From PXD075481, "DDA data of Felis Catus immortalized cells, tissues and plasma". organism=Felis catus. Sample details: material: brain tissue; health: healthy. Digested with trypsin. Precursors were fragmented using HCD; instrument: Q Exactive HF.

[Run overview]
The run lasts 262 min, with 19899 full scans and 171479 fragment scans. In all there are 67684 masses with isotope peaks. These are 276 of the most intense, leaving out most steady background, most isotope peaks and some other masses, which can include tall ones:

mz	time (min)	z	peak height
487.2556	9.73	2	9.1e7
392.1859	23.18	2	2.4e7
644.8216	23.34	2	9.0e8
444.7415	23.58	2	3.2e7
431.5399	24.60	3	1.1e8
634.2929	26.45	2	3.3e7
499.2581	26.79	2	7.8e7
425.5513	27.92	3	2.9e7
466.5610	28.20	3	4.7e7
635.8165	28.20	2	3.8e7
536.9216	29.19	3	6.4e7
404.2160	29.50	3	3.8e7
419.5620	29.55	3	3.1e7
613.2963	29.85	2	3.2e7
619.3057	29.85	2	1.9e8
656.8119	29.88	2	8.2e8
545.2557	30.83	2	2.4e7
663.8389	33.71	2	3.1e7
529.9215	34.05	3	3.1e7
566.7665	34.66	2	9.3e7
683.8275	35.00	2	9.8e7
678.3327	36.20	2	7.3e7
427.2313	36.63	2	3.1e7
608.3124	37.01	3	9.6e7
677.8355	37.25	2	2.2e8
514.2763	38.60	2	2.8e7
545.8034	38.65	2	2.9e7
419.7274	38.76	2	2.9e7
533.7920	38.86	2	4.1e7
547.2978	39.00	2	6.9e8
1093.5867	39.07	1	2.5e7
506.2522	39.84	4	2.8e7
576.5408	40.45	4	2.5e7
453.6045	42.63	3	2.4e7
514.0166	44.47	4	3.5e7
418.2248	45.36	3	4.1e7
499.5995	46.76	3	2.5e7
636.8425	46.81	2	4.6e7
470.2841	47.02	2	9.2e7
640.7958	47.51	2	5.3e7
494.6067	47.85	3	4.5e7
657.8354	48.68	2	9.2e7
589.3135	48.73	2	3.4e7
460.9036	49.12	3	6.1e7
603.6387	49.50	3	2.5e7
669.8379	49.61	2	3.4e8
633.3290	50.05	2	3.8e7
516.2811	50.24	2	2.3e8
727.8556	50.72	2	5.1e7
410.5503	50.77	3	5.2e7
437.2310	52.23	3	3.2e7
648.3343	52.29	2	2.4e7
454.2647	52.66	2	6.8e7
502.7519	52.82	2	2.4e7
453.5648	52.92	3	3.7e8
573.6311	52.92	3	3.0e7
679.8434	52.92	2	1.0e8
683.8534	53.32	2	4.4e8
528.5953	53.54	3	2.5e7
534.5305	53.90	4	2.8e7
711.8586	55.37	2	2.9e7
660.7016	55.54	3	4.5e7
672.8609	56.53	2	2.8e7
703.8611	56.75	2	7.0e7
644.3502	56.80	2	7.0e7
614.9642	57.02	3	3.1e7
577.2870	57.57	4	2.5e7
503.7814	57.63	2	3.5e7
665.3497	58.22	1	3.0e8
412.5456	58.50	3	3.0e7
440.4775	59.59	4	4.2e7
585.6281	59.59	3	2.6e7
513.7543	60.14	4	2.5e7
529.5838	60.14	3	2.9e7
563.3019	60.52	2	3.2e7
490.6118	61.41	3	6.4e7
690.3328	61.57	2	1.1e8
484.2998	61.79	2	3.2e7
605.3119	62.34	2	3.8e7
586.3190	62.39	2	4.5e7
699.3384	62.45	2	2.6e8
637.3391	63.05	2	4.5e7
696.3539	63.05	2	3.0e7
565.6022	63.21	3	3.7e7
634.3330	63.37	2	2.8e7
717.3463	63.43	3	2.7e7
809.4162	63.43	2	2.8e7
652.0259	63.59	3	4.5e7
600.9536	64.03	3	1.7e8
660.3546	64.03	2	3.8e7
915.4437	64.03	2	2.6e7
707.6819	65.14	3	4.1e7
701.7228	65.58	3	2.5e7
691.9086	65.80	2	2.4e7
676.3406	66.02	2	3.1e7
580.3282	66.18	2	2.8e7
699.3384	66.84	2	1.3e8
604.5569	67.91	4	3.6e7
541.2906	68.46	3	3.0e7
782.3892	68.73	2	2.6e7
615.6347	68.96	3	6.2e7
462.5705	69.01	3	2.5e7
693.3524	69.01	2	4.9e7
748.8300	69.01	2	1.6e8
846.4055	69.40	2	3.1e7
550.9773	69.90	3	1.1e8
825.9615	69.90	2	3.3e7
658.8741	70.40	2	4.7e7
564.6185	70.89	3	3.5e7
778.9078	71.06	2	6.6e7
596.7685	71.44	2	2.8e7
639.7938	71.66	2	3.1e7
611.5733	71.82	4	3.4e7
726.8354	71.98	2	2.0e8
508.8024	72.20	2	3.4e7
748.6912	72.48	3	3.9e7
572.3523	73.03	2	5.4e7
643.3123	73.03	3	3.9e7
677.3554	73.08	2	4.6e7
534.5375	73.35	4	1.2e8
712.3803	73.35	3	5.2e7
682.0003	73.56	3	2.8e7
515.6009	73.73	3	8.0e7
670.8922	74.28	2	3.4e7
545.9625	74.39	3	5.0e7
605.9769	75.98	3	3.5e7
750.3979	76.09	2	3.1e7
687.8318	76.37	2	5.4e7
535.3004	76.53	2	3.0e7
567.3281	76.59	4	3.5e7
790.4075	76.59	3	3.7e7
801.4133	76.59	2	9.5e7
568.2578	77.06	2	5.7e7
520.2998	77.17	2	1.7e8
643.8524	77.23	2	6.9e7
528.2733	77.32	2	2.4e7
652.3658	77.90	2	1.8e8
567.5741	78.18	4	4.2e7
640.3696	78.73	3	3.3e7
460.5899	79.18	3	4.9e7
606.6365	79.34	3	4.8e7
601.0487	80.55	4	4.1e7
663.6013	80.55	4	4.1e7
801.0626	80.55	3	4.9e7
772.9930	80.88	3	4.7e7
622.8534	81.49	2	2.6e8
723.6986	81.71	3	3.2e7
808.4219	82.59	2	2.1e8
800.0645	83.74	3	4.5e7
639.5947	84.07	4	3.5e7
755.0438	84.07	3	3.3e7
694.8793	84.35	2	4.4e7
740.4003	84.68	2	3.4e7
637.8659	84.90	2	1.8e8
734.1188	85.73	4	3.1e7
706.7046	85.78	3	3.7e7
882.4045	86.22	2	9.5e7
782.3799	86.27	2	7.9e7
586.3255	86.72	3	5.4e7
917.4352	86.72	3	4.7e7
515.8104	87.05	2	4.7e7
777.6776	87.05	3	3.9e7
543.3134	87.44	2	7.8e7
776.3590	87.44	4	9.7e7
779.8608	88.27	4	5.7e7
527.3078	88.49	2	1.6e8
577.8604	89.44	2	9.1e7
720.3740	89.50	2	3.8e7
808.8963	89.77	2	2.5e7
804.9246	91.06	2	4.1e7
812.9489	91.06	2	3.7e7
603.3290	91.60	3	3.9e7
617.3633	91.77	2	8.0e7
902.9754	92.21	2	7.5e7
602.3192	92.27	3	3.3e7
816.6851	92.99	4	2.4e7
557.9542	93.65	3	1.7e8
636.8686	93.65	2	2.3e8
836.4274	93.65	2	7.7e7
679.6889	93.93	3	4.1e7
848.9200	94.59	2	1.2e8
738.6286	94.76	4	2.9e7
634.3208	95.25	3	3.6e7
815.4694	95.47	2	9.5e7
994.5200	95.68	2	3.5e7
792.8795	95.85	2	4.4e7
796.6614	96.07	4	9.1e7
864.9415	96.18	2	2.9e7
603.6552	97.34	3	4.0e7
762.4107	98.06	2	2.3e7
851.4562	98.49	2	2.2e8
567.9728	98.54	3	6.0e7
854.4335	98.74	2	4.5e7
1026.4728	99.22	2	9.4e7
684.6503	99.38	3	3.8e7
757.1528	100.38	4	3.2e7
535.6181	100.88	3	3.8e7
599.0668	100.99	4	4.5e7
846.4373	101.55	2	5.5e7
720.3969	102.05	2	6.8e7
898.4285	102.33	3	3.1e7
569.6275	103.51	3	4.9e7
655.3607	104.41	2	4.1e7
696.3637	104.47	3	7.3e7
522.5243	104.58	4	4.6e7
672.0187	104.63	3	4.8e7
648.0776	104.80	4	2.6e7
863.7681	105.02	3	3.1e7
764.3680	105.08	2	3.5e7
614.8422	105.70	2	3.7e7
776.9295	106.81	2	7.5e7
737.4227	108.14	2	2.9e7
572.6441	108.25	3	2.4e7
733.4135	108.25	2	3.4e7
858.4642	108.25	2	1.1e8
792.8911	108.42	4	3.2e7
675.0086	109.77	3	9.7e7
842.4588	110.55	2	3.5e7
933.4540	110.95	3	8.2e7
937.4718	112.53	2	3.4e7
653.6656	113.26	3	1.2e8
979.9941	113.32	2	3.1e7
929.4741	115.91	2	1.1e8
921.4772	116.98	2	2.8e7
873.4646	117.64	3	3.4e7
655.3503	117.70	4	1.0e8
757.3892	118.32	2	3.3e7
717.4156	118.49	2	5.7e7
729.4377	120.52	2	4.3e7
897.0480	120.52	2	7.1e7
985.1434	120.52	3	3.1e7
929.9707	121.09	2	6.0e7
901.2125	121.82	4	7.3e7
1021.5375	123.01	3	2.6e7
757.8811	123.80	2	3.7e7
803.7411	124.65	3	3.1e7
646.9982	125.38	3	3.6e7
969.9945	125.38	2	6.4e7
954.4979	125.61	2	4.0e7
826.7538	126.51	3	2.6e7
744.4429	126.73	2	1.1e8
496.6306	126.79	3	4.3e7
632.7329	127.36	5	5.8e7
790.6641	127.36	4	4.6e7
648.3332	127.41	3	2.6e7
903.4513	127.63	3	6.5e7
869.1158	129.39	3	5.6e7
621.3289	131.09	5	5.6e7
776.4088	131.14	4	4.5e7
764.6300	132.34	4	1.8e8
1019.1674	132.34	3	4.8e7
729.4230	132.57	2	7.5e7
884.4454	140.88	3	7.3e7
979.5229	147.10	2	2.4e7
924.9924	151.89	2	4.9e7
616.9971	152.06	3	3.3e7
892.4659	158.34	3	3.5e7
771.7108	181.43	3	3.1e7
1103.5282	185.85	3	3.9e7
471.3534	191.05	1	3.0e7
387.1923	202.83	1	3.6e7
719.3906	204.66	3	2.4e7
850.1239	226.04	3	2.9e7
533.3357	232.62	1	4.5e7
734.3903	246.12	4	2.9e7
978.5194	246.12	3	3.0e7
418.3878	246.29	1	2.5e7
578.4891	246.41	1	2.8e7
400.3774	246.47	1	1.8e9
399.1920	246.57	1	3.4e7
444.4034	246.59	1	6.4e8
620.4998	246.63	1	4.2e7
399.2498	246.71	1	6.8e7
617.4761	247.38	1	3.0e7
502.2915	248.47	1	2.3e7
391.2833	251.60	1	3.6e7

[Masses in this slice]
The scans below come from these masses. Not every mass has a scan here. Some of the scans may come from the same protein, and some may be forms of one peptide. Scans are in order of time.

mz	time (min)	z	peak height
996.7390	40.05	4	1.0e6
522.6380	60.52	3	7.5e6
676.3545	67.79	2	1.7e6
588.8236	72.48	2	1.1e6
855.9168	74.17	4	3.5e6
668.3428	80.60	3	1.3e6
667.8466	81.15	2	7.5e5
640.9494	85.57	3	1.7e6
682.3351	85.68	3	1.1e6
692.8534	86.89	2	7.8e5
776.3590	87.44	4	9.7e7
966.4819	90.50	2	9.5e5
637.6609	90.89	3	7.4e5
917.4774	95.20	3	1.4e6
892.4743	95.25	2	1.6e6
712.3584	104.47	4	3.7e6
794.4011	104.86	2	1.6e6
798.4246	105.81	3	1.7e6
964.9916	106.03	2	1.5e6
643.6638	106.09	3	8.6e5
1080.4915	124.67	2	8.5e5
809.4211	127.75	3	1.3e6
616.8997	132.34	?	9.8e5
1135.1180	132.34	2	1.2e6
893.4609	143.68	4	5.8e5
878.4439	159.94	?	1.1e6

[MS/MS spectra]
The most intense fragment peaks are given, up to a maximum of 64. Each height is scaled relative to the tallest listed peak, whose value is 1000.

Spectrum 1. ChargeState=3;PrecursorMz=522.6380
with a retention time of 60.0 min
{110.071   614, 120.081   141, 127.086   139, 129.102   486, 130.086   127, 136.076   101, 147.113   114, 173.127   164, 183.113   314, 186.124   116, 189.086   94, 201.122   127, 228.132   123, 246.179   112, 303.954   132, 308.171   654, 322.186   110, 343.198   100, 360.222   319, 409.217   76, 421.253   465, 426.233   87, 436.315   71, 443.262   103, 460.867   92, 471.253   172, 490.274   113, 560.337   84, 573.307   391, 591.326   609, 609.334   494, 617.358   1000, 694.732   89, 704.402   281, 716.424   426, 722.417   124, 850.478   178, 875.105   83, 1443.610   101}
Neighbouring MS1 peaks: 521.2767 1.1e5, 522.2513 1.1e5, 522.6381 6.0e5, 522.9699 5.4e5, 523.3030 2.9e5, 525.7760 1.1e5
Proposed peptide: VAHLSTLQVGSLNVK
Probability: 99%
Protein: Hydroxyacylglutathione hydrolase, mitochondrial (IGFALS, A0ABI7WDT4)
Peak labels:
immonium H: 110.071
y1-H2O: 129.102
y1-NH3: 130.086
y1: 147.113
int(LS-CO): 173.127
int(LS-H2O): 183.113
int(ST): 189.086
int(LS): 201.122
int(QV): 228.132
y2: 246.179
b3: 308.171
int(AHL): 322.186
y3-NH3: 343.198
y3: 360.222
int(AHLS): 409.217
b4: 421.253
b5-H2O: 490.274
y5: 560.337
b6-H2O: 591.326
b6: 609.334
y6: 617.358
b7-H2O: 704.402
y7: 716.424
b7: 722.417
b8: 850.478

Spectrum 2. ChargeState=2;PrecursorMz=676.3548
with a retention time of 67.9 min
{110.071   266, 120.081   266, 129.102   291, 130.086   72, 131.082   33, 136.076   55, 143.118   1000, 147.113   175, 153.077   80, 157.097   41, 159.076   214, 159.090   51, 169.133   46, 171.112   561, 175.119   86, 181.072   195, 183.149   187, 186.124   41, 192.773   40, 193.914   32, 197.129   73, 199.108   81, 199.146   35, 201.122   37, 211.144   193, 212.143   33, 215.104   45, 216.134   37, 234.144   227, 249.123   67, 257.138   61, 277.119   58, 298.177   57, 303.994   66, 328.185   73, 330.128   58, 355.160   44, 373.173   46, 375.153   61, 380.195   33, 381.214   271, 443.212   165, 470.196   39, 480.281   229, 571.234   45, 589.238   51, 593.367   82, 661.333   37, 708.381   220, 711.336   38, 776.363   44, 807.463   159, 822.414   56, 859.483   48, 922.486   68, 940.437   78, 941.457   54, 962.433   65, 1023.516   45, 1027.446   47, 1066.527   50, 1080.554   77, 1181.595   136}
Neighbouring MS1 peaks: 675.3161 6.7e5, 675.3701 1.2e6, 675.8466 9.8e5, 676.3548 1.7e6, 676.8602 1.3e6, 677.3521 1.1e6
Proposed peptide: AVTGTDVDIVFSK
Probability: 99%
Protein: Tubulin polymerization-promoting protein family member 3 (TPPP3, A0ABI7W862)
Peak labels:
immonium F: 120.081
y1-H2O: 129.102
y1-NH3: 130.086
int(TG-CO): 131.082
a2: 143.118
y1: 147.113
int(TG): 159.076
b2: 171.112
int(VT): 201.122
int(DV): 215.104
y2-H2O: 216.134
y2: 234.144
int(VDI): 328.185
int(DVD): 330.128
int(GTDV): 373.173
int(TGTD): 375.153
y3: 381.214
int(DVDI): 443.212
y4: 480.281
y5: 593.367
y6: 708.381
y7: 807.463
y8: 922.486
y9: 1023.516
y10: 1080.554
y11: 1181.595

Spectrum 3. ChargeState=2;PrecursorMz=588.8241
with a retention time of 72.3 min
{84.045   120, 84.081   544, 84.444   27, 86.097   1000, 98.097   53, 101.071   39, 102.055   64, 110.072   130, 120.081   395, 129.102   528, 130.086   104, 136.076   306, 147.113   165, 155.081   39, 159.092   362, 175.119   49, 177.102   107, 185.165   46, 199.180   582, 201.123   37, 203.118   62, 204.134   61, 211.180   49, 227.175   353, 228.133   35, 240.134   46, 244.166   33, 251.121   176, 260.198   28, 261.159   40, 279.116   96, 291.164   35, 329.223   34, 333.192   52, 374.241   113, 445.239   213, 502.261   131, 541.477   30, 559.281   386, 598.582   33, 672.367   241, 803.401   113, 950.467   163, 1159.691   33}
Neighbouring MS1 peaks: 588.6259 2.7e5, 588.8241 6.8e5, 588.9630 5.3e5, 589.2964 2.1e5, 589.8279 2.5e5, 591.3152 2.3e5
Proposed peptide: IIFMIGGPGSGK
Probability: 99%
Protein: Nucleoside-diphosphate kinase (AK5, A0ABI7YA28)
Peak labels:
immonium K-NH3: 84.081
immonium L/I: 86.097
immonium F: 120.081
y1-H2O: 129.102
y1-NH3: 130.086
y1: 147.113
int(GP): 155.081
a2: 199.180
y2: 204.134
b2: 227.175
int(IGG): 228.133
int(FM-CO): 251.121
int(IF): 261.159
int(FM): 279.116
y3: 291.164
b3: 374.241
y5: 445.239
y6: 502.261
y7: 559.281
y8: 672.367
y9: 803.401
y10: 950.467

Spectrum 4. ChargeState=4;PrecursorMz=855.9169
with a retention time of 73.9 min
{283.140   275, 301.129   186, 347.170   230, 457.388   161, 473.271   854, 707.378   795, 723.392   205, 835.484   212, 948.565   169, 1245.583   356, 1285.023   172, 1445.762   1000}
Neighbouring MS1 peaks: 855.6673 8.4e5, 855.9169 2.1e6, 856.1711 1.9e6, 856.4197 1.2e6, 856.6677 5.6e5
Proposed peptide: AFQFVETHGEVC[+57.0215]PANWTPDSPTIKPHPAASK isolated at M+1
Probability: 50%
Lower-ranked matches: AFQFVETHGEVC[+57.0215]PAN[+0.9840]WTPDSPTIKPHPAASK, probability 10%
Deamidation and a 13C precursor both add about 1 Da.
Protein: Thioredoxin-dependent peroxide reductase, mitochondrial (PRDX3, A0ABI7WRS3), if the peptide is right
Peak labels (top candidate):
int(PAN): 283.140
int(NW): 301.129
b3: 347.170
y5: 473.271
y7: 707.378
y14++: 723.392
y8: 835.484
y9: 948.565
b11: 1245.583
y14: 1445.762

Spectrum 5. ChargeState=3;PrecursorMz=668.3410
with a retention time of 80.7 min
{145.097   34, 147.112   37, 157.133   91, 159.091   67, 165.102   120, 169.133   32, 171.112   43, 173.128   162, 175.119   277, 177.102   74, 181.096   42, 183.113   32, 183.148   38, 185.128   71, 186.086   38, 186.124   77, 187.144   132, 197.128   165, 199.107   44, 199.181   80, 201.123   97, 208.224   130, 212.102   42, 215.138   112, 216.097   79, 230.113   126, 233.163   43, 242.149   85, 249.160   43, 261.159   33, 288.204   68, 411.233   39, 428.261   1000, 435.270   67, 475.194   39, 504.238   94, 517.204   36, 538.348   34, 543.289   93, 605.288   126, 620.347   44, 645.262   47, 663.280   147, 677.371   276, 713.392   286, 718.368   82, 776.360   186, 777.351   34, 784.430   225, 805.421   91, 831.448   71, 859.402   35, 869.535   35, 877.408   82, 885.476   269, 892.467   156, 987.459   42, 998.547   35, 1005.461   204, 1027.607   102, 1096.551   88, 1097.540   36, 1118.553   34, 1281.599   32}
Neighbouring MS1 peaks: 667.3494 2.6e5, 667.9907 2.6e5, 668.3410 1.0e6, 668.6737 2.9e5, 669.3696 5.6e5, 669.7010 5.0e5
Proposed peptide: KACGDSTLTQITAGLDPVGR
Probability: 99%
Protein: G protein subunit beta 2 (GNB2, A0ABI7WBD1)
Peak labels:
int(PV-CO): 169.133
int(GL): 171.112
y1: 175.119
b2-NH3: 183.113
int(TL-CO): 187.144
int(PV): 197.128
int(TQ-H2O): 212.102
int(TL): 215.138
int(TQ): 230.113
int(QI): 242.149
y4-NH3: 411.233
y4: 428.261
b5: 475.194
y5: 543.289
b7-H2O: 645.262
b7: 663.280
y7: 713.392
b8: 776.360
y8: 784.430
b9-H2O: 859.402
b9: 877.408
y9: 885.476
b10-H2O: 987.459
b10: 1005.461
b11: 1118.553

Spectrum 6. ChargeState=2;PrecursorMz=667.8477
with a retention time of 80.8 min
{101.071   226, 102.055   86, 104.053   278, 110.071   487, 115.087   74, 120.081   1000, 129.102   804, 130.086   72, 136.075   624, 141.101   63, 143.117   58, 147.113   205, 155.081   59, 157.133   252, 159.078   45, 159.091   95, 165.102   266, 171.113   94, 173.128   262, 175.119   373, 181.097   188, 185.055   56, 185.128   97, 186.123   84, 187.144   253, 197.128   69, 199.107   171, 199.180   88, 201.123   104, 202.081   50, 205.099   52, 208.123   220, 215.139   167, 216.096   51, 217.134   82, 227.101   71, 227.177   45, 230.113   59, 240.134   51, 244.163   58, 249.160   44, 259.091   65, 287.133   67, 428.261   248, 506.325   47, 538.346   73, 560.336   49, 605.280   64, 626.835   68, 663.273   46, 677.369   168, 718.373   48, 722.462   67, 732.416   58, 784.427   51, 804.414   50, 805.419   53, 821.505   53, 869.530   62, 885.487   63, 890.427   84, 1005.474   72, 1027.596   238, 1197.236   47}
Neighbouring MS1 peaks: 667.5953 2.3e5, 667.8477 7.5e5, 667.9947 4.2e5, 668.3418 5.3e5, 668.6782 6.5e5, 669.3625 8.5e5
Proposed peptide: TGGAVERLTDTSK
Probability: 90%
Protein: Tubulin polymerization-promoting protein family member 3 (TPPP3, A0ABI7W862)
Peak labels:
immonium E: 102.055
y1-H2O: 129.102
y1-NH3: 130.086
y1: 147.113
b2: 159.078
b3: 216.096
b4: 287.133
b8: 784.427
b9: 885.487

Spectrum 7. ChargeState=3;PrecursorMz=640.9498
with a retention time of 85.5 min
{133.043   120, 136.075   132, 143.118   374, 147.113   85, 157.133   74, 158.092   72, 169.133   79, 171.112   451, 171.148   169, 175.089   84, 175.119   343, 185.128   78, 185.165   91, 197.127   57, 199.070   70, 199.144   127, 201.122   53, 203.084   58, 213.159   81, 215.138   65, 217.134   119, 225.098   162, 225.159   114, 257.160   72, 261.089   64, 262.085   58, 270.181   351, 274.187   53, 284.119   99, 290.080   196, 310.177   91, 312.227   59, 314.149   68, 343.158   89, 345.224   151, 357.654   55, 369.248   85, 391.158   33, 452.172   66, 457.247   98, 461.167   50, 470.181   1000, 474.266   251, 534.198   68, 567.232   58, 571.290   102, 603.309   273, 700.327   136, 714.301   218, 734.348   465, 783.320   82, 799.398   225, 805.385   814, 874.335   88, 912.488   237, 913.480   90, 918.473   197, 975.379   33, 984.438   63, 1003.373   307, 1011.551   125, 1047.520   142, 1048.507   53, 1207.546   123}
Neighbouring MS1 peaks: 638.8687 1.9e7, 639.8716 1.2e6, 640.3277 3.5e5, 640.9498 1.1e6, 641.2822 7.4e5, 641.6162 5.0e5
Proposed peptide: HSMNPFC[+57.0215]EIAMEEAVR
Probability: 99%
Protein: Electron transfer flavoprotein subunit beta (Etfb, M3VZA6)
Peak labels:
immonium C(cam): 133.043
int(AV-CO): 143.118
int(IA-CO): 157.133
y1-NH3: 158.092
int(AV): 171.112
int(AM-CO): 175.089
y1: 175.119
int(IA): 185.128
int(AM): 203.084
b2: 225.098
y2-NH3: 257.160
int(ME): 261.089
int(C[+57.0215]E-CO): 262.085
y2: 274.187
b5++: 284.119
int(C[+57.0215]E): 290.080
y3: 345.224
b6++: 357.654
b4-H2O: 452.172
int(AMEE): 461.167
b4: 470.181
y4: 474.266
int(PFC[+57.0215]E): 534.198
b5: 567.232
y5: 603.309
b6: 714.301
y6: 734.348
y7: 805.385
b7: 874.335
y8: 918.473
a8: 975.379
b8: 1003.373
y9: 1047.520
y10: 1207.546

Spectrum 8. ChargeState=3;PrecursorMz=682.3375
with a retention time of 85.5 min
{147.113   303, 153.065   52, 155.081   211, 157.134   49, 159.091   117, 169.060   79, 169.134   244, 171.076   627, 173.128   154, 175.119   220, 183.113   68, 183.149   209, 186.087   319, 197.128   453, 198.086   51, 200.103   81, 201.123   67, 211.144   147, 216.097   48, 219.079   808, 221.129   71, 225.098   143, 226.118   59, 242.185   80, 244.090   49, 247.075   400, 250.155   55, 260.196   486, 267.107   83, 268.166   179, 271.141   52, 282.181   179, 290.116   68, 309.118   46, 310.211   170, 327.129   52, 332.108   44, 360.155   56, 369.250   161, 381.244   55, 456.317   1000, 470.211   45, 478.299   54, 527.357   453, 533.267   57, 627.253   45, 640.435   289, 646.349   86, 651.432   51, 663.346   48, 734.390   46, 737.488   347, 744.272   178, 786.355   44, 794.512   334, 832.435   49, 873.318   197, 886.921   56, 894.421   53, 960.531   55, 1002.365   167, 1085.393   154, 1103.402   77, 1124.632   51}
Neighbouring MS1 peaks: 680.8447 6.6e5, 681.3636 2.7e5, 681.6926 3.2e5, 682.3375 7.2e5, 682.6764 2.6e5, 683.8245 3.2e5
Proposed peptide: DMLC[+57.0215]SHEETFGPLAPVIK isolated at M+1
Probability: 99%
Protein: Succinate-semialdehyde dehydrogenase (ALDH5A1, A0ABI7ZDB1)
Peak labels:
y1: 147.113
int(GP): 155.081
int(PV-CO): 169.134
int(PL-CO): 183.149
int(PV): 197.128
int(PL): 211.144
a2: 219.079
int(SH): 225.098
y2-H2O: 242.185
b2: 247.075
y2: 260.196
int(HE): 267.107
int(GPL): 268.166
int(PLA): 282.181
int(PVI): 310.211
b3: 360.155
y7++: 369.250
y4: 456.317
int(PLAPV): 478.299
y5: 527.357
y6: 640.435
y7: 737.488
b6: 744.272
y8: 794.512
b7: 873.318
b8: 1002.365
b9-H2O: 1085.393
b9: 1103.402

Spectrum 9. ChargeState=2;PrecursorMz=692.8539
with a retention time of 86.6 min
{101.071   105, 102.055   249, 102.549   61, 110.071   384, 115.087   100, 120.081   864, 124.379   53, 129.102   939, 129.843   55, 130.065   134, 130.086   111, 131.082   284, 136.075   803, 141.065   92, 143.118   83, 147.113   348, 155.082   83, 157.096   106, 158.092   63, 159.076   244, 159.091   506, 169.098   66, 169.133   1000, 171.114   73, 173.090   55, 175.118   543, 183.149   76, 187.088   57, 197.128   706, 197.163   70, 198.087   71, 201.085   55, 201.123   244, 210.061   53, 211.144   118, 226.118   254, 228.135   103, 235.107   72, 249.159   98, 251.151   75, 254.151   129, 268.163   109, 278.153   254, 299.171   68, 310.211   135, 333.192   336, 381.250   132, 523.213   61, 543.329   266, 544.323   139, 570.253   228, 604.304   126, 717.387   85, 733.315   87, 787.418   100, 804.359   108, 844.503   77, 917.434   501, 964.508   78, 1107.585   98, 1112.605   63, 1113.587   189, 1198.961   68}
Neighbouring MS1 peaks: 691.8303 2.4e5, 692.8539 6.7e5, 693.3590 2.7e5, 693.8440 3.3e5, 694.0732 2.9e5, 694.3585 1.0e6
Proposed peptide: ASIPVIAYYEMK
Probability: 99%
Protein: Nucleoside-diphosphate kinase (AK5, A0ABI7YA28)
Peak labels:
immonium E: 102.055
y1-H2O: 129.102
y1-NH3: 130.086
a2: 131.082
immonium Y: 136.075
b2-H2O: 141.065
y1: 147.113
b2: 159.076
b3-H2O: 254.151
y2: 278.153
int(IPV): 310.211
int(PVIA): 381.250
y4: 570.253
y5: 733.315
y6: 804.359
y7: 917.434
b10: 1107.585
y9: 1113.587

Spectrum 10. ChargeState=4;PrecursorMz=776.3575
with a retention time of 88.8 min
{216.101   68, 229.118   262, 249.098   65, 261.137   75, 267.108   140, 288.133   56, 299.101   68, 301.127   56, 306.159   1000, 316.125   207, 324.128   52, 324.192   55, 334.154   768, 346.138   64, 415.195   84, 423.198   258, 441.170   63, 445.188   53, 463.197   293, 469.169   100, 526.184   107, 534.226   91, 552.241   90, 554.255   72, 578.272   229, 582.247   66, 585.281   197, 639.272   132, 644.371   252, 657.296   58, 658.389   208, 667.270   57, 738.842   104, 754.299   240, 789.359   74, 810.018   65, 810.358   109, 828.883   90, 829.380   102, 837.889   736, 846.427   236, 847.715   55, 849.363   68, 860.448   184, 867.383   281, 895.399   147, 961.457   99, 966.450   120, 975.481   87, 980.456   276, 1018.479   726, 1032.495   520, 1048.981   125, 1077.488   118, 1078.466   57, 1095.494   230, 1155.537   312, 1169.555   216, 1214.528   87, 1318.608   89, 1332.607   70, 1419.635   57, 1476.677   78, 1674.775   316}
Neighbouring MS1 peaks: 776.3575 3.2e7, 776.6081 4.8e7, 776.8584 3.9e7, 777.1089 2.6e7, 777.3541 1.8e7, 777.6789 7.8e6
Proposed peptide: FWEVISDEHGIDPTGTYHGDSDLQLDR
Probability: 70%
Lower-ranked matches: FWEVISDEHGIDPTGSYHGDSDLQLER, probability 15%
Protein: a variant or close relative of Tubulin beta chain (TUBB2B, M3WL14), if the peptide is right
Peak labels (top candidate):
int(EV): 229.118
int(EH-H2O): 249.098
int(EH): 267.108
int(YH): 301.127
a2: 306.159
int(EHG): 324.128
b2: 334.154
int(WEV): 415.195
int(HGID): 423.198
b3-H2O: 445.188
b3: 463.197
int(SDEH): 469.169
y10++: 578.272
y5: 644.371
int(PTGTYH): 657.296
y13++: 738.842
y14++: 789.359
y22+++: 810.018
y22+++ M+1: 810.358
y15-H2O++: 828.883
y15-NH3++: 829.380
y15++: 837.889
y7: 846.427
y23+++: 847.715
y16++: 895.399
y8: 961.457
y18++: 980.456
y9: 1018.479
y19++: 1048.981
y10: 1155.537
y22++: 1214.528
y11: 1318.608
y12: 1419.635
y13: 1476.677
y15: 1674.775

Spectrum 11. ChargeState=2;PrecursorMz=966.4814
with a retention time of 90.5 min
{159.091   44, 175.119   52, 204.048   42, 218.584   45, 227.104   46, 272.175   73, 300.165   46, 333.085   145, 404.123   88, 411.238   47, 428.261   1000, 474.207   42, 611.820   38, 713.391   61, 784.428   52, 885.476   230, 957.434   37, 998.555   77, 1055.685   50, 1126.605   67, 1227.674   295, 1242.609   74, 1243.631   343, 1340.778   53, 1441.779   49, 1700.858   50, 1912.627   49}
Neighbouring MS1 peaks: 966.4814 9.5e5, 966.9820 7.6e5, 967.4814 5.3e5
Relative to scan 5, the neutral mass is about 71.05 Da lighter. The peaks in common include scan 5's y1, y4, y7, y8 and y9.
Proposed peptide: AC[+57.0215]GDSTLTQITAGLDPVGR
Probability: 99%
Protein: G protein subunit beta 2 (GNB2, A0ABI7WBD1)
Peak labels:
y1: 175.119
int(C[+57.0215]GD): 333.085
b4: 404.123
y4-NH3: 411.238
y4: 428.261
y7: 713.391
y8: 784.428
y9: 885.476
y10: 998.555
y11: 1126.605
y12: 1227.674
y14: 1441.779
y17: 1700.858

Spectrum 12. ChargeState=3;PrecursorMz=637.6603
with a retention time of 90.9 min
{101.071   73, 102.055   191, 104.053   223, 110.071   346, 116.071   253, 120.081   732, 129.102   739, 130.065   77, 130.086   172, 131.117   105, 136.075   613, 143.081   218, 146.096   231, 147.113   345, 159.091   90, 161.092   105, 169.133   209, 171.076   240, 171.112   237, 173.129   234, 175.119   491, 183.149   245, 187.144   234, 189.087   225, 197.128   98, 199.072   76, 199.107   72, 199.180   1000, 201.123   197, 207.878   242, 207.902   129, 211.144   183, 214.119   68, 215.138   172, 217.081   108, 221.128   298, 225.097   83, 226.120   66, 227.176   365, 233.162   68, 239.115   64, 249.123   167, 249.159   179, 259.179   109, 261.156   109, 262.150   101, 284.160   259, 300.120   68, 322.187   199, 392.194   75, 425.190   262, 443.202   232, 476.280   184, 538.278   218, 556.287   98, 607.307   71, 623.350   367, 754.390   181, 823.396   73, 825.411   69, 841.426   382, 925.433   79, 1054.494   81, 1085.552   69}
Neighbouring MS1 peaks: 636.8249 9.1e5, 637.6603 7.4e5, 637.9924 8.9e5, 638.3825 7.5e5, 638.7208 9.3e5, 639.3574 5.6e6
Proposed peptide: GFHTIPSTDISMFTLSR isolated at M+1
Probability: 90%
Peak labels:
immonium M: 104.053
immonium H: 110.071
immonium F: 120.081
y1: 175.119
y2: 262.150
b4-H2O: 425.190
b4: 443.202
y4: 476.280
b5-H2O: 538.278
b5: 556.287
y5: 623.350
y6: 754.390
b8: 841.426

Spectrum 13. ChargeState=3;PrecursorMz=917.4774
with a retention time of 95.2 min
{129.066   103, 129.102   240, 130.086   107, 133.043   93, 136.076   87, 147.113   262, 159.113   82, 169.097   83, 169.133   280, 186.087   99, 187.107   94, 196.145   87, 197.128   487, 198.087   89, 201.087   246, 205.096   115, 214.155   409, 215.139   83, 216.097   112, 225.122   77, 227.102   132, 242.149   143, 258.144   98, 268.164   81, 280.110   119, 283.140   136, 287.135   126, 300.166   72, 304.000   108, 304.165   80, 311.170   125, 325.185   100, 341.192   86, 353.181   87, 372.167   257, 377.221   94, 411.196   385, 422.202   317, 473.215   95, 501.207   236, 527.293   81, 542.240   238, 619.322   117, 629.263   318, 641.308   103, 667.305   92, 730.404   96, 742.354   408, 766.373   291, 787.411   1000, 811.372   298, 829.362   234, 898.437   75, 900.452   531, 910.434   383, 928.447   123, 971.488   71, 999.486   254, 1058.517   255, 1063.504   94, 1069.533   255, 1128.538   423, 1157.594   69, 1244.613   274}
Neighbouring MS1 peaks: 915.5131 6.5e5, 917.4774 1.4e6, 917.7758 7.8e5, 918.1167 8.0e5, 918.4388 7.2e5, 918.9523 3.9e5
Proposed peptide: FGVPTGPEGQVPVAGLSVSAPEFSVGHK
Probability: 90%
Protein: PDZ domain-containing protein (AHNAK, A0ABI8ARC1)
Peak labels:
y1-H2O: 129.102
y1-NH3: 130.086
y1: 147.113
b2: 205.096
b3: 304.165
y3: 341.192
y5: 527.293
y8: 900.452
y9: 971.488
y10: 1058.517
b11: 1069.533
y11: 1157.594
y12: 1244.613

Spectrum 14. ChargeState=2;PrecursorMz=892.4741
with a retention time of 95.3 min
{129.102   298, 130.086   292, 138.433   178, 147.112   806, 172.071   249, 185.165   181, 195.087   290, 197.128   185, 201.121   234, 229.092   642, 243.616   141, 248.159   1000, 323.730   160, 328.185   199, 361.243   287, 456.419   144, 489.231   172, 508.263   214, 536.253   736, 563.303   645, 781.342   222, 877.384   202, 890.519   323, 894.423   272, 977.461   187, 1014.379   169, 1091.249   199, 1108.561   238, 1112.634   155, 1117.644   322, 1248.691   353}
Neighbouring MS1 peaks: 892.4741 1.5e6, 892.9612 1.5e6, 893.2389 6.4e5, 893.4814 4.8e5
Proposed peptide: NGGLGHMNITLLSDLTK
Probability: 99%
Protein: Thioredoxin-dependent peroxide reductase, mitochondrial (PRDX3, A0ABI7WRS3)
Peak labels:
y1-H2O: 129.102
y1-NH3: 130.086
y1: 147.112
b2: 172.071
int(GH): 195.087
int(LS): 201.121
b3: 229.092
y2: 248.159
y3: 361.243
b10-H2O++: 489.231
a6: 508.263
b6: 536.253
y5: 563.303
b8: 781.342
b9-NH3: 877.384
y8: 890.519
b9: 894.423
b10-H2O: 977.461
b11: 1108.561
y10: 1117.644
y11: 1248.691

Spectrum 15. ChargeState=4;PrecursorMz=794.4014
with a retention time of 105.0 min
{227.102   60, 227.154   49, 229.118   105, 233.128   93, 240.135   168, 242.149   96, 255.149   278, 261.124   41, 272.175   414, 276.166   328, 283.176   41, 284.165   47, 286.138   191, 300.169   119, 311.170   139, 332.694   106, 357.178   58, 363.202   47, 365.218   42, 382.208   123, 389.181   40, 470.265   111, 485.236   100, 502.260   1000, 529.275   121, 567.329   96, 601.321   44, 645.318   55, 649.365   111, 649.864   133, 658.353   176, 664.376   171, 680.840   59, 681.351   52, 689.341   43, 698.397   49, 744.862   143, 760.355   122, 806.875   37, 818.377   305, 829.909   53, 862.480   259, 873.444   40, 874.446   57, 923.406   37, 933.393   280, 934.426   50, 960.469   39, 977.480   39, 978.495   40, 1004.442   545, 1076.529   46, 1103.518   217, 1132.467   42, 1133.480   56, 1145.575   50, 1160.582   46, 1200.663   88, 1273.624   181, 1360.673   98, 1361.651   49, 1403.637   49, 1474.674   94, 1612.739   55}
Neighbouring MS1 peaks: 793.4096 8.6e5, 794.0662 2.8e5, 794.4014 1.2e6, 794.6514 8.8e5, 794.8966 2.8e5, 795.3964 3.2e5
Proposed peptide: WLPAAAAFPVHDPASGAQLGLVADC[+57.0215]GVPETR isolated at M+1
Probability: 85%
Protein: Succinate-semialdehyde dehydrogenase (ALDH5A1, A0ABI7ZDB1)
Peak labels:
int(PE): 227.102
int(PAA): 240.135
int(QL): 242.149
a2: 272.175
y2: 276.166
int(VAD): 286.138
b2: 300.169
int(PAAA): 311.170
int(PAAAA): 382.208
y4-NH3: 485.236
y4: 502.260
int(PAAAAF): 529.275
y5: 601.321
y6: 658.353
y7: 818.377
y8: 933.393
y9: 1004.442
y10: 1103.518
y12: 1273.624

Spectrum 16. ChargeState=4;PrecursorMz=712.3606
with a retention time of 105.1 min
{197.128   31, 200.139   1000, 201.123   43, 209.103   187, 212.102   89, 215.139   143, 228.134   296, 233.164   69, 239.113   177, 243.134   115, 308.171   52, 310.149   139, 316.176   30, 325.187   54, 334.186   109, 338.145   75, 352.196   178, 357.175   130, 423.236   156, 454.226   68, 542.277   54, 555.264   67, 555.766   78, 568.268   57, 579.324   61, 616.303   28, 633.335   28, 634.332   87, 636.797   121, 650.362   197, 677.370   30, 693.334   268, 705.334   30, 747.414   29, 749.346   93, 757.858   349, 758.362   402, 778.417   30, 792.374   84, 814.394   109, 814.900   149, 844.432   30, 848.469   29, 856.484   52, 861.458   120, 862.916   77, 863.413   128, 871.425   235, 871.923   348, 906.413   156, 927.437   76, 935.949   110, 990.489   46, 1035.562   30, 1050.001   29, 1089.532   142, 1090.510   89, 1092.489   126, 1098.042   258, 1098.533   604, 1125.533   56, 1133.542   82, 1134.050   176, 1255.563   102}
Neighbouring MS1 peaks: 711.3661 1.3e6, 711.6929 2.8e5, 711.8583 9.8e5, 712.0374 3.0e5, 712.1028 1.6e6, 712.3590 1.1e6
Proposed peptide: NIITHAPNLENIELYWNSYNNRR isolated at M+2
Probability: 70%
Lower-ranked matches: NIITHAPN[+0.9840]LENIELYWNSYNNRR isolated at M+1, probability 20%; NIITHAPNLEN[+0.9840]IELYWNSYNNRR isolated at M+1, probability 10%
Deamidation and a 13C precursor both add about 1 Da.
Protein: NDRG family member 2 (NDRG2, A0ABI7Y0K3)
Peak labels (top candidate):
int(IT-H2O): 197.128
a2: 200.139
int(HA): 209.103
int(PN): 212.102
int(IT): 215.139
b2: 228.134
int(TH): 239.113
int(LE): 243.134
int(THA): 310.149
int(PNL): 325.187
int(ITH-H2O): 334.186
int(ITH): 352.196
int(NLE): 357.175
int(ITHA): 423.236
int(PNLE): 454.226
y4-NH3: 542.277
y8++: 555.264
y8++ M+1: 555.766
int(PNLEN): 568.268
b5: 579.324
b6-NH3: 633.335
b6-NH3 M+1: 634.332
y9++: 636.797
b6: 650.362
y10++: 693.334
y5-NH3: 705.334
b7: 747.414
y11-NH3++: 749.346
y11++: 757.858
y11++ M+1: 758.362
b14-NH3++: 778.417
y6-NH3: 792.374
y12++: 814.394
y12++ M+1: 814.900
b8-NH3: 844.432
b8: 861.458
y13-NH3++: 862.916
y13-NH3++ M+1: 863.413
y13++: 871.425
y13++ M+1: 871.923
y7-NH3: 906.413
y14-NH3++: 927.437
y14++: 935.949
y17-NH3++: 1089.532
y8-NH3: 1092.489
y17++: 1098.042
y18++: 1133.542
y18++ M+1: 1134.050
y9-NH3: 1255.563

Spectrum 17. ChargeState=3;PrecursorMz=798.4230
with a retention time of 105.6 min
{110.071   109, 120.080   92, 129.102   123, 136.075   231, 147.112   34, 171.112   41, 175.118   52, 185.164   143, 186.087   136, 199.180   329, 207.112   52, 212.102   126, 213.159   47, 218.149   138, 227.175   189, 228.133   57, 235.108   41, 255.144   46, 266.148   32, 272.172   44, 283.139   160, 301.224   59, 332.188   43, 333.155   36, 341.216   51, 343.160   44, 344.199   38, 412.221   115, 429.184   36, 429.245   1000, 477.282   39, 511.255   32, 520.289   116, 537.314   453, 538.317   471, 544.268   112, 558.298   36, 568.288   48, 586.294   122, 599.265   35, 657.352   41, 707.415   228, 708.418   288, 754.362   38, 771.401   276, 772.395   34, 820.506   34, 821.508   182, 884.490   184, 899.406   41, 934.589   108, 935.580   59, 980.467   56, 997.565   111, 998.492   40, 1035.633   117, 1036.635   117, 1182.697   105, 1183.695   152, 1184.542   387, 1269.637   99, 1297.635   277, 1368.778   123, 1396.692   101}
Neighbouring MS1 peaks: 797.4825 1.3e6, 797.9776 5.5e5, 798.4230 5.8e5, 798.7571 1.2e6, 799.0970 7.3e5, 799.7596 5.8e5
Proposed peptide: YALTHPDTVEGLVLINIDPNAK
Probability: 99%
Protein: NDRG family member 2 (NDRG2, A0ABI7Y0K3)
Peak labels:
immonium H: 110.071
y1-H2O: 129.102
immonium Y: 136.075
y1: 147.112
int(GL): 171.112
int(LV-CO): 185.164
int(NA): 186.087
int(LI-CO): 199.180
a2: 207.112
int(PN): 212.102
int(LV): 213.159
y2: 218.149
int(LI): 227.175
int(IN): 228.133
b2: 235.108
int(PNA): 283.139
y3: 332.188
int(LIN): 341.216
int(NID): 343.160
y4-NH3: 412.221
y4: 429.245
y5: 544.268
a5: 558.298
b5-H2O: 568.288
b5: 586.294
int(PDTVEG): 599.265
y6: 657.352
y7-NH3: 754.362
y7: 771.401
y8: 884.490
b8: 899.406
b9-H2O: 980.467
y9: 997.565
b9: 998.492
b11: 1184.542
a12: 1269.637
b12: 1297.635
b13: 1396.692

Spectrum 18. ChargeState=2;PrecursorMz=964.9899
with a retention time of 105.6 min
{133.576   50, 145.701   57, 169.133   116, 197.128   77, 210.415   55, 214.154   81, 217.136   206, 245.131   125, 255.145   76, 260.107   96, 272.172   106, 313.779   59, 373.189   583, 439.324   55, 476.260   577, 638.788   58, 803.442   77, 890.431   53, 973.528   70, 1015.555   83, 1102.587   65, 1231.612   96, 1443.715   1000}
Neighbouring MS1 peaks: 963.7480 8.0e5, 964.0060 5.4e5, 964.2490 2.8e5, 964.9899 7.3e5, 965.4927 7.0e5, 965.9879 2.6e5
Proposed peptide: LMQIPDEEGIVIDGFPR
Probability: 99%
Protein: Nucleoside-diphosphate kinase (AK5, A0ABI7YA28)
Peak labels:
a2: 217.136
b2: 245.131
y2-NH3: 255.145
int(MQ): 260.107
y2: 272.172
b3: 373.189
y4: 476.260
y7: 803.442
y9: 973.528
y10: 1102.587
y11: 1231.612
y13: 1443.715

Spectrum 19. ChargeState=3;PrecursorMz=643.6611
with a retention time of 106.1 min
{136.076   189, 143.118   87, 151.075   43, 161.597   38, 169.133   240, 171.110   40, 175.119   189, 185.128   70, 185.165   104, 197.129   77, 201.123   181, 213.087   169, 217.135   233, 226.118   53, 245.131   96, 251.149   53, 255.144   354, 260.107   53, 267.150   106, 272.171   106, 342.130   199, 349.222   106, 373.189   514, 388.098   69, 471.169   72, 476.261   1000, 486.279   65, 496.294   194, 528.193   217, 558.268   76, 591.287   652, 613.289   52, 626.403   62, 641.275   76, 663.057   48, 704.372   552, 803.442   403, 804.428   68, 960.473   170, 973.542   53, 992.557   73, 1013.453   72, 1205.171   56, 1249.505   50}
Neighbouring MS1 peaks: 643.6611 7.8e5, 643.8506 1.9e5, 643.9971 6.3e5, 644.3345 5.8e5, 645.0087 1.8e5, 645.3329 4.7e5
The same neutral mass as scan 18, in a different charge state. Shared peaks include scan 18's b2, b3, y2, y4, y7 and y9.
Proposed peptide: LMQIPDEEGIVIDGFPR
Probability: 99%
Protein: Nucleoside-diphosphate kinase (AK5, A0ABI7YA28)
Peak labels:
int(GI-CO): 143.118
int(GI): 171.110
y1: 175.119
int(PD): 213.087
a2: 217.135
b2: 245.131
y2-NH3: 255.144
int(MQ): 260.107
y2: 272.171
int(PDE): 342.130
b3: 373.189
int(PDEE): 471.169
y4: 476.261
b4: 486.279
int(PDEEG): 528.193
y5: 591.287
int(PDEEGI): 641.275
y6: 704.372
y7: 803.442
y9: 973.542
b9: 1013.453

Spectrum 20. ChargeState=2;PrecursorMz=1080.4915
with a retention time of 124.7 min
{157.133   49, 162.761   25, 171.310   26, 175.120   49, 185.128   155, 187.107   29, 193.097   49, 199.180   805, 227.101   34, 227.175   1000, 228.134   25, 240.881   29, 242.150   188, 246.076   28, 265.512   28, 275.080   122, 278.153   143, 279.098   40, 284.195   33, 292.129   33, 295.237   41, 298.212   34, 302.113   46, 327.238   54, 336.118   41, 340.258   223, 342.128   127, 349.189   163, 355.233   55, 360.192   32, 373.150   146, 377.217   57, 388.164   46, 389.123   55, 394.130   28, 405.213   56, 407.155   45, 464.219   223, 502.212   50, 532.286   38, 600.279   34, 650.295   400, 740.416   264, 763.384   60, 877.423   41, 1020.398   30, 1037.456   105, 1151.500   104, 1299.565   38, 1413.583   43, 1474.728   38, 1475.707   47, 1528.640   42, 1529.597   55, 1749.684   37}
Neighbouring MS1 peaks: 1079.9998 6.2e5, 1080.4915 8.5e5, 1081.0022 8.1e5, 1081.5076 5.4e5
Proposed peptide: LLLAGYDDFNC[+57.0215]NIWDAMK isolated at M+1
Probability: 15%
Lower-ranked matches: LLLAGYDDFN[+0.9840]C[+57.0215]NIWDAMK, probability 10%
Deamidation and a 13C precursor both add about 1 Da.
Protein: G protein subunit beta 2 (GNB2, A0ABI7WBD1), if the peptide is right
Peak labels (top candidate):
int(LA-CO): 157.133
int(LA): 185.128
a2: 199.180
b2: 227.175
int(NI): 228.134
int(LAG): 242.150
int(NC[+57.0215]): 275.080
y2: 278.153
int(YD): 279.098
int(AGY): 292.129
int(LLA): 298.212
int(WD): 302.113
int(GYD): 336.118
b3: 340.258
y3: 349.189
int(LLAG): 355.233
int(WDA): 373.150
int(C[+57.0215]NI): 388.164
int(NC[+57.0215]N): 389.123
int(LAGY): 405.213
int(AGYD): 407.155
y4: 464.219
y5: 650.295
y6: 763.384
y7: 877.423
y8: 1037.456
y9: 1151.500
y11: 1413.583
y12: 1528.640

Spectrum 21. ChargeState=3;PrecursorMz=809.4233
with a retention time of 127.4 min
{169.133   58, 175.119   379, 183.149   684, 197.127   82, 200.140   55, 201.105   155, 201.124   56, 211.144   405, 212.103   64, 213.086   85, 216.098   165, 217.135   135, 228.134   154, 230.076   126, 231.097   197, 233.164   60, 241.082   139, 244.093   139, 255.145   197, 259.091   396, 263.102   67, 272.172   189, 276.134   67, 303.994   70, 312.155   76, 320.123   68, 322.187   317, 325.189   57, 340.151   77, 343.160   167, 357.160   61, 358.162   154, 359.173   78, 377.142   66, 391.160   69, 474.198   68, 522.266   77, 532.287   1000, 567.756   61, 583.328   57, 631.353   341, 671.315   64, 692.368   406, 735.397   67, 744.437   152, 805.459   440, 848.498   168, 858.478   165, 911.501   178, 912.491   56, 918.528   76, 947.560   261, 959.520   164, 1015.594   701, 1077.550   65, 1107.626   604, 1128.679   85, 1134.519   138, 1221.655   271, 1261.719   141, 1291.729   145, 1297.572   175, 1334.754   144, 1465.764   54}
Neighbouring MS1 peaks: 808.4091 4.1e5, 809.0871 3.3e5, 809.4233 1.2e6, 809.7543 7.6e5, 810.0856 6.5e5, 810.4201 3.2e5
Proposed peptide: EEVIFDNLMLNPVSQLSHAIR isolated at M+1
Probability: 80%
Lower-ranked matches: EEVIFDN[+0.9840]LMLNPVSQLSHAIR, probability 10%
Deamidation and a 13C precursor both add about 1 Da.
Protein: FHA domain-containing protein (CEP170B, A0ABI7XLB6)
Peak labels (top candidate):
y1: 175.119
a2: 231.097
b2-H2O: 241.082
b2: 259.091
int(HAI): 322.187
b3-H2O: 340.151
int(DNL): 343.160
b3: 358.162
int(NLM): 359.173
int(FDN): 377.142
int(DNLM): 474.198
y5: 583.328
y8: 911.501
y10: 1107.626
y11: 1221.655
y12: 1334.754

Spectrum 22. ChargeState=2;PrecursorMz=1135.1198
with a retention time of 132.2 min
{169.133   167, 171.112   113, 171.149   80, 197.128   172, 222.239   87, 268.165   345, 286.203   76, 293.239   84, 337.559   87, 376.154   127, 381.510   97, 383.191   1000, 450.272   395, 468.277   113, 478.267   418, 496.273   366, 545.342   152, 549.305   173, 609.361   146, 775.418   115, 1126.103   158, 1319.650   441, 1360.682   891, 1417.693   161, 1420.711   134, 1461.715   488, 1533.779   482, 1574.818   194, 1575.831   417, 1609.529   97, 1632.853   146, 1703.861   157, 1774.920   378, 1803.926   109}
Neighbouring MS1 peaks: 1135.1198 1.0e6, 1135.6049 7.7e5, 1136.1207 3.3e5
Proposed peptide: QPLGVAAVITPWNFPSAMITR
Probability: 90%
Protein: Succinate-semialdehyde dehydrogenase (ALDH5A1, A0ABI7ZDB1)
Peak labels:
int(PLG): 268.165
b5-NH3: 478.267
b6-NH3: 549.305
y7: 775.418
precursor-H2O++: 1126.103
y11: 1319.650
y12: 1420.711
y13: 1533.779
b15-NH3: 1574.818
y14: 1632.853
y15: 1703.861
y16: 1774.920

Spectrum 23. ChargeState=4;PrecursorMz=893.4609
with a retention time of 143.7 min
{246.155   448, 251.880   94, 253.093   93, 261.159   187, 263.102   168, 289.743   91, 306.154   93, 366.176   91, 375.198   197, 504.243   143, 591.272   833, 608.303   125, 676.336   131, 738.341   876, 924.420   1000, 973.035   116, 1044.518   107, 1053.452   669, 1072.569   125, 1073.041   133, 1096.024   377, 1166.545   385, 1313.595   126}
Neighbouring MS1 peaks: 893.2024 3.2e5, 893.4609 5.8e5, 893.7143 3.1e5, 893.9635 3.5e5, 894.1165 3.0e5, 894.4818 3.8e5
Proposed peptide: IITAESGKPLKEAQGEVAYSALFLEWFSEEAR isolated at M+1
Probability: 90%
Protein: Succinate-semialdehyde dehydrogenase (ALDH5A1, A0ABI7ZDB1)
Peak labels:
y2: 246.155
int(LF): 261.159
y3: 375.198
y4: 504.243
y5: 591.272
y6: 738.341
y7: 924.420
y8: 1053.452
b21++: 1072.569
y9: 1166.545

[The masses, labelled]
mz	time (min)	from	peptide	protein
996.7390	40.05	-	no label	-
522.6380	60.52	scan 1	VAHLSTLQVGSLNVK	IGFALS
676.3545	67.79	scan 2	AVTGTDVDIVFSK	TPPP3
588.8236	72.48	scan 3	IIFMIGGPGSGK	AK5
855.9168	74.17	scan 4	AFQFVETHGEVC[+57.0215]PANWTPDSPTIKPHPAASK isolated at M+1 (only a guess)	PRDX3, if the peptide is right
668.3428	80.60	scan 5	KACGDSTLTQITAGLDPVGR	GNB2
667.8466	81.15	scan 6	TGGAVERLTDTSK	TPPP3
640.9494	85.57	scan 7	HSMNPFC[+57.0215]EIAMEEAVR	Etfb
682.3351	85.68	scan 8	DMLC[+57.0215]SHEETFGPLAPVIK isolated at M+1	ALDH5A1
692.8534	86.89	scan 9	ASIPVIAYYEMK	AK5
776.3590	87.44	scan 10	FWEVISDEHGIDPTGTYHGDSDLQLDR (uncertain)	a variant or close relative of TUBB2B, if the peptide is right
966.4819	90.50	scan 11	AC[+57.0215]GDSTLTQITAGLDPVGR	GNB2
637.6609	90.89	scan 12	GFHTIPSTDISMFTLSR isolated at M+1	-
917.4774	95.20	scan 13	FGVPTGPEGQVPVAGLSVSAPEFSVGHK	AHNAK
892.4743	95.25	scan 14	NGGLGHMNITLLSDLTK	PRDX3
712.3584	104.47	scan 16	NIITHAPNLENIELYWNSYNNRR isolated at M+2 (uncertain)	NDRG2
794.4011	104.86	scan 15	WLPAAAAFPVHDPASGAQLGLVADC[+57.0215]GVPETR isolated at M+1	ALDH5A1
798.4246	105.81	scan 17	YALTHPDTVEGLVLINIDPNAK	NDRG2
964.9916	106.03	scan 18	LMQIPDEEGIVIDGFPR	AK5
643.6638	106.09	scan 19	LMQIPDEEGIVIDGFPR	AK5
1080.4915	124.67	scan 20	LLLAGYDDFNC[+57.0215]NIWDAMK isolated at M+1 (only a guess)	GNB2, if the peptide is right
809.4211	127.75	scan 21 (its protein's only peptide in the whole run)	EEVIFDNLMLNPVSQLSHAIR isolated at M+1 (uncertain)	CEP170B (rests on one peptide)
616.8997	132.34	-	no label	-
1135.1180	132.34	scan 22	QPLGVAAVITPWNFPSAMITR	ALDH5A1
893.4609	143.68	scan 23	IITAESGKPLKEAQGEVAYSALFLEWFSEEAR isolated at M+1	ALDH5A1
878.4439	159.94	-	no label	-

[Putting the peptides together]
- Scans 2 and 6: 2 peptides of Tubulin polymerization-promoting protein family member 3 (TPPP3, A0ABI7W862). These scans cover residues 49-61 and 118-130 of its 176 residues.
- Scans 3, 9, 18 and 19: 3 peptides of Nucleoside-diphosphate kinase (AK5, A0ABI7YA28). These scans cover residues 182-198, 354-365 and 500-511 of its 538 residues.
- Scans 5 and 11: 2 peptides of G protein subunit beta 2 (GNB2, A0ABI7WBD1). These scans cover residues 44-63 of its 361 residues. Scan 20 may belong here too.
- Scans 8, 15, 22 and 23: 4 peptides of Succinate-semialdehyde dehydrogenase (ALDH5A1, A0ABI7ZDB1). These scans cover residues 57-87, 129-160, 181-201 and 419-436 of its 523 residues.
- Scans 16 and 17: 2 peptides of NDRG family member 2 (NDRG2, A0ABI7Y0K3). These scans cover residues 175-196 and 239-261 of its 419 residues.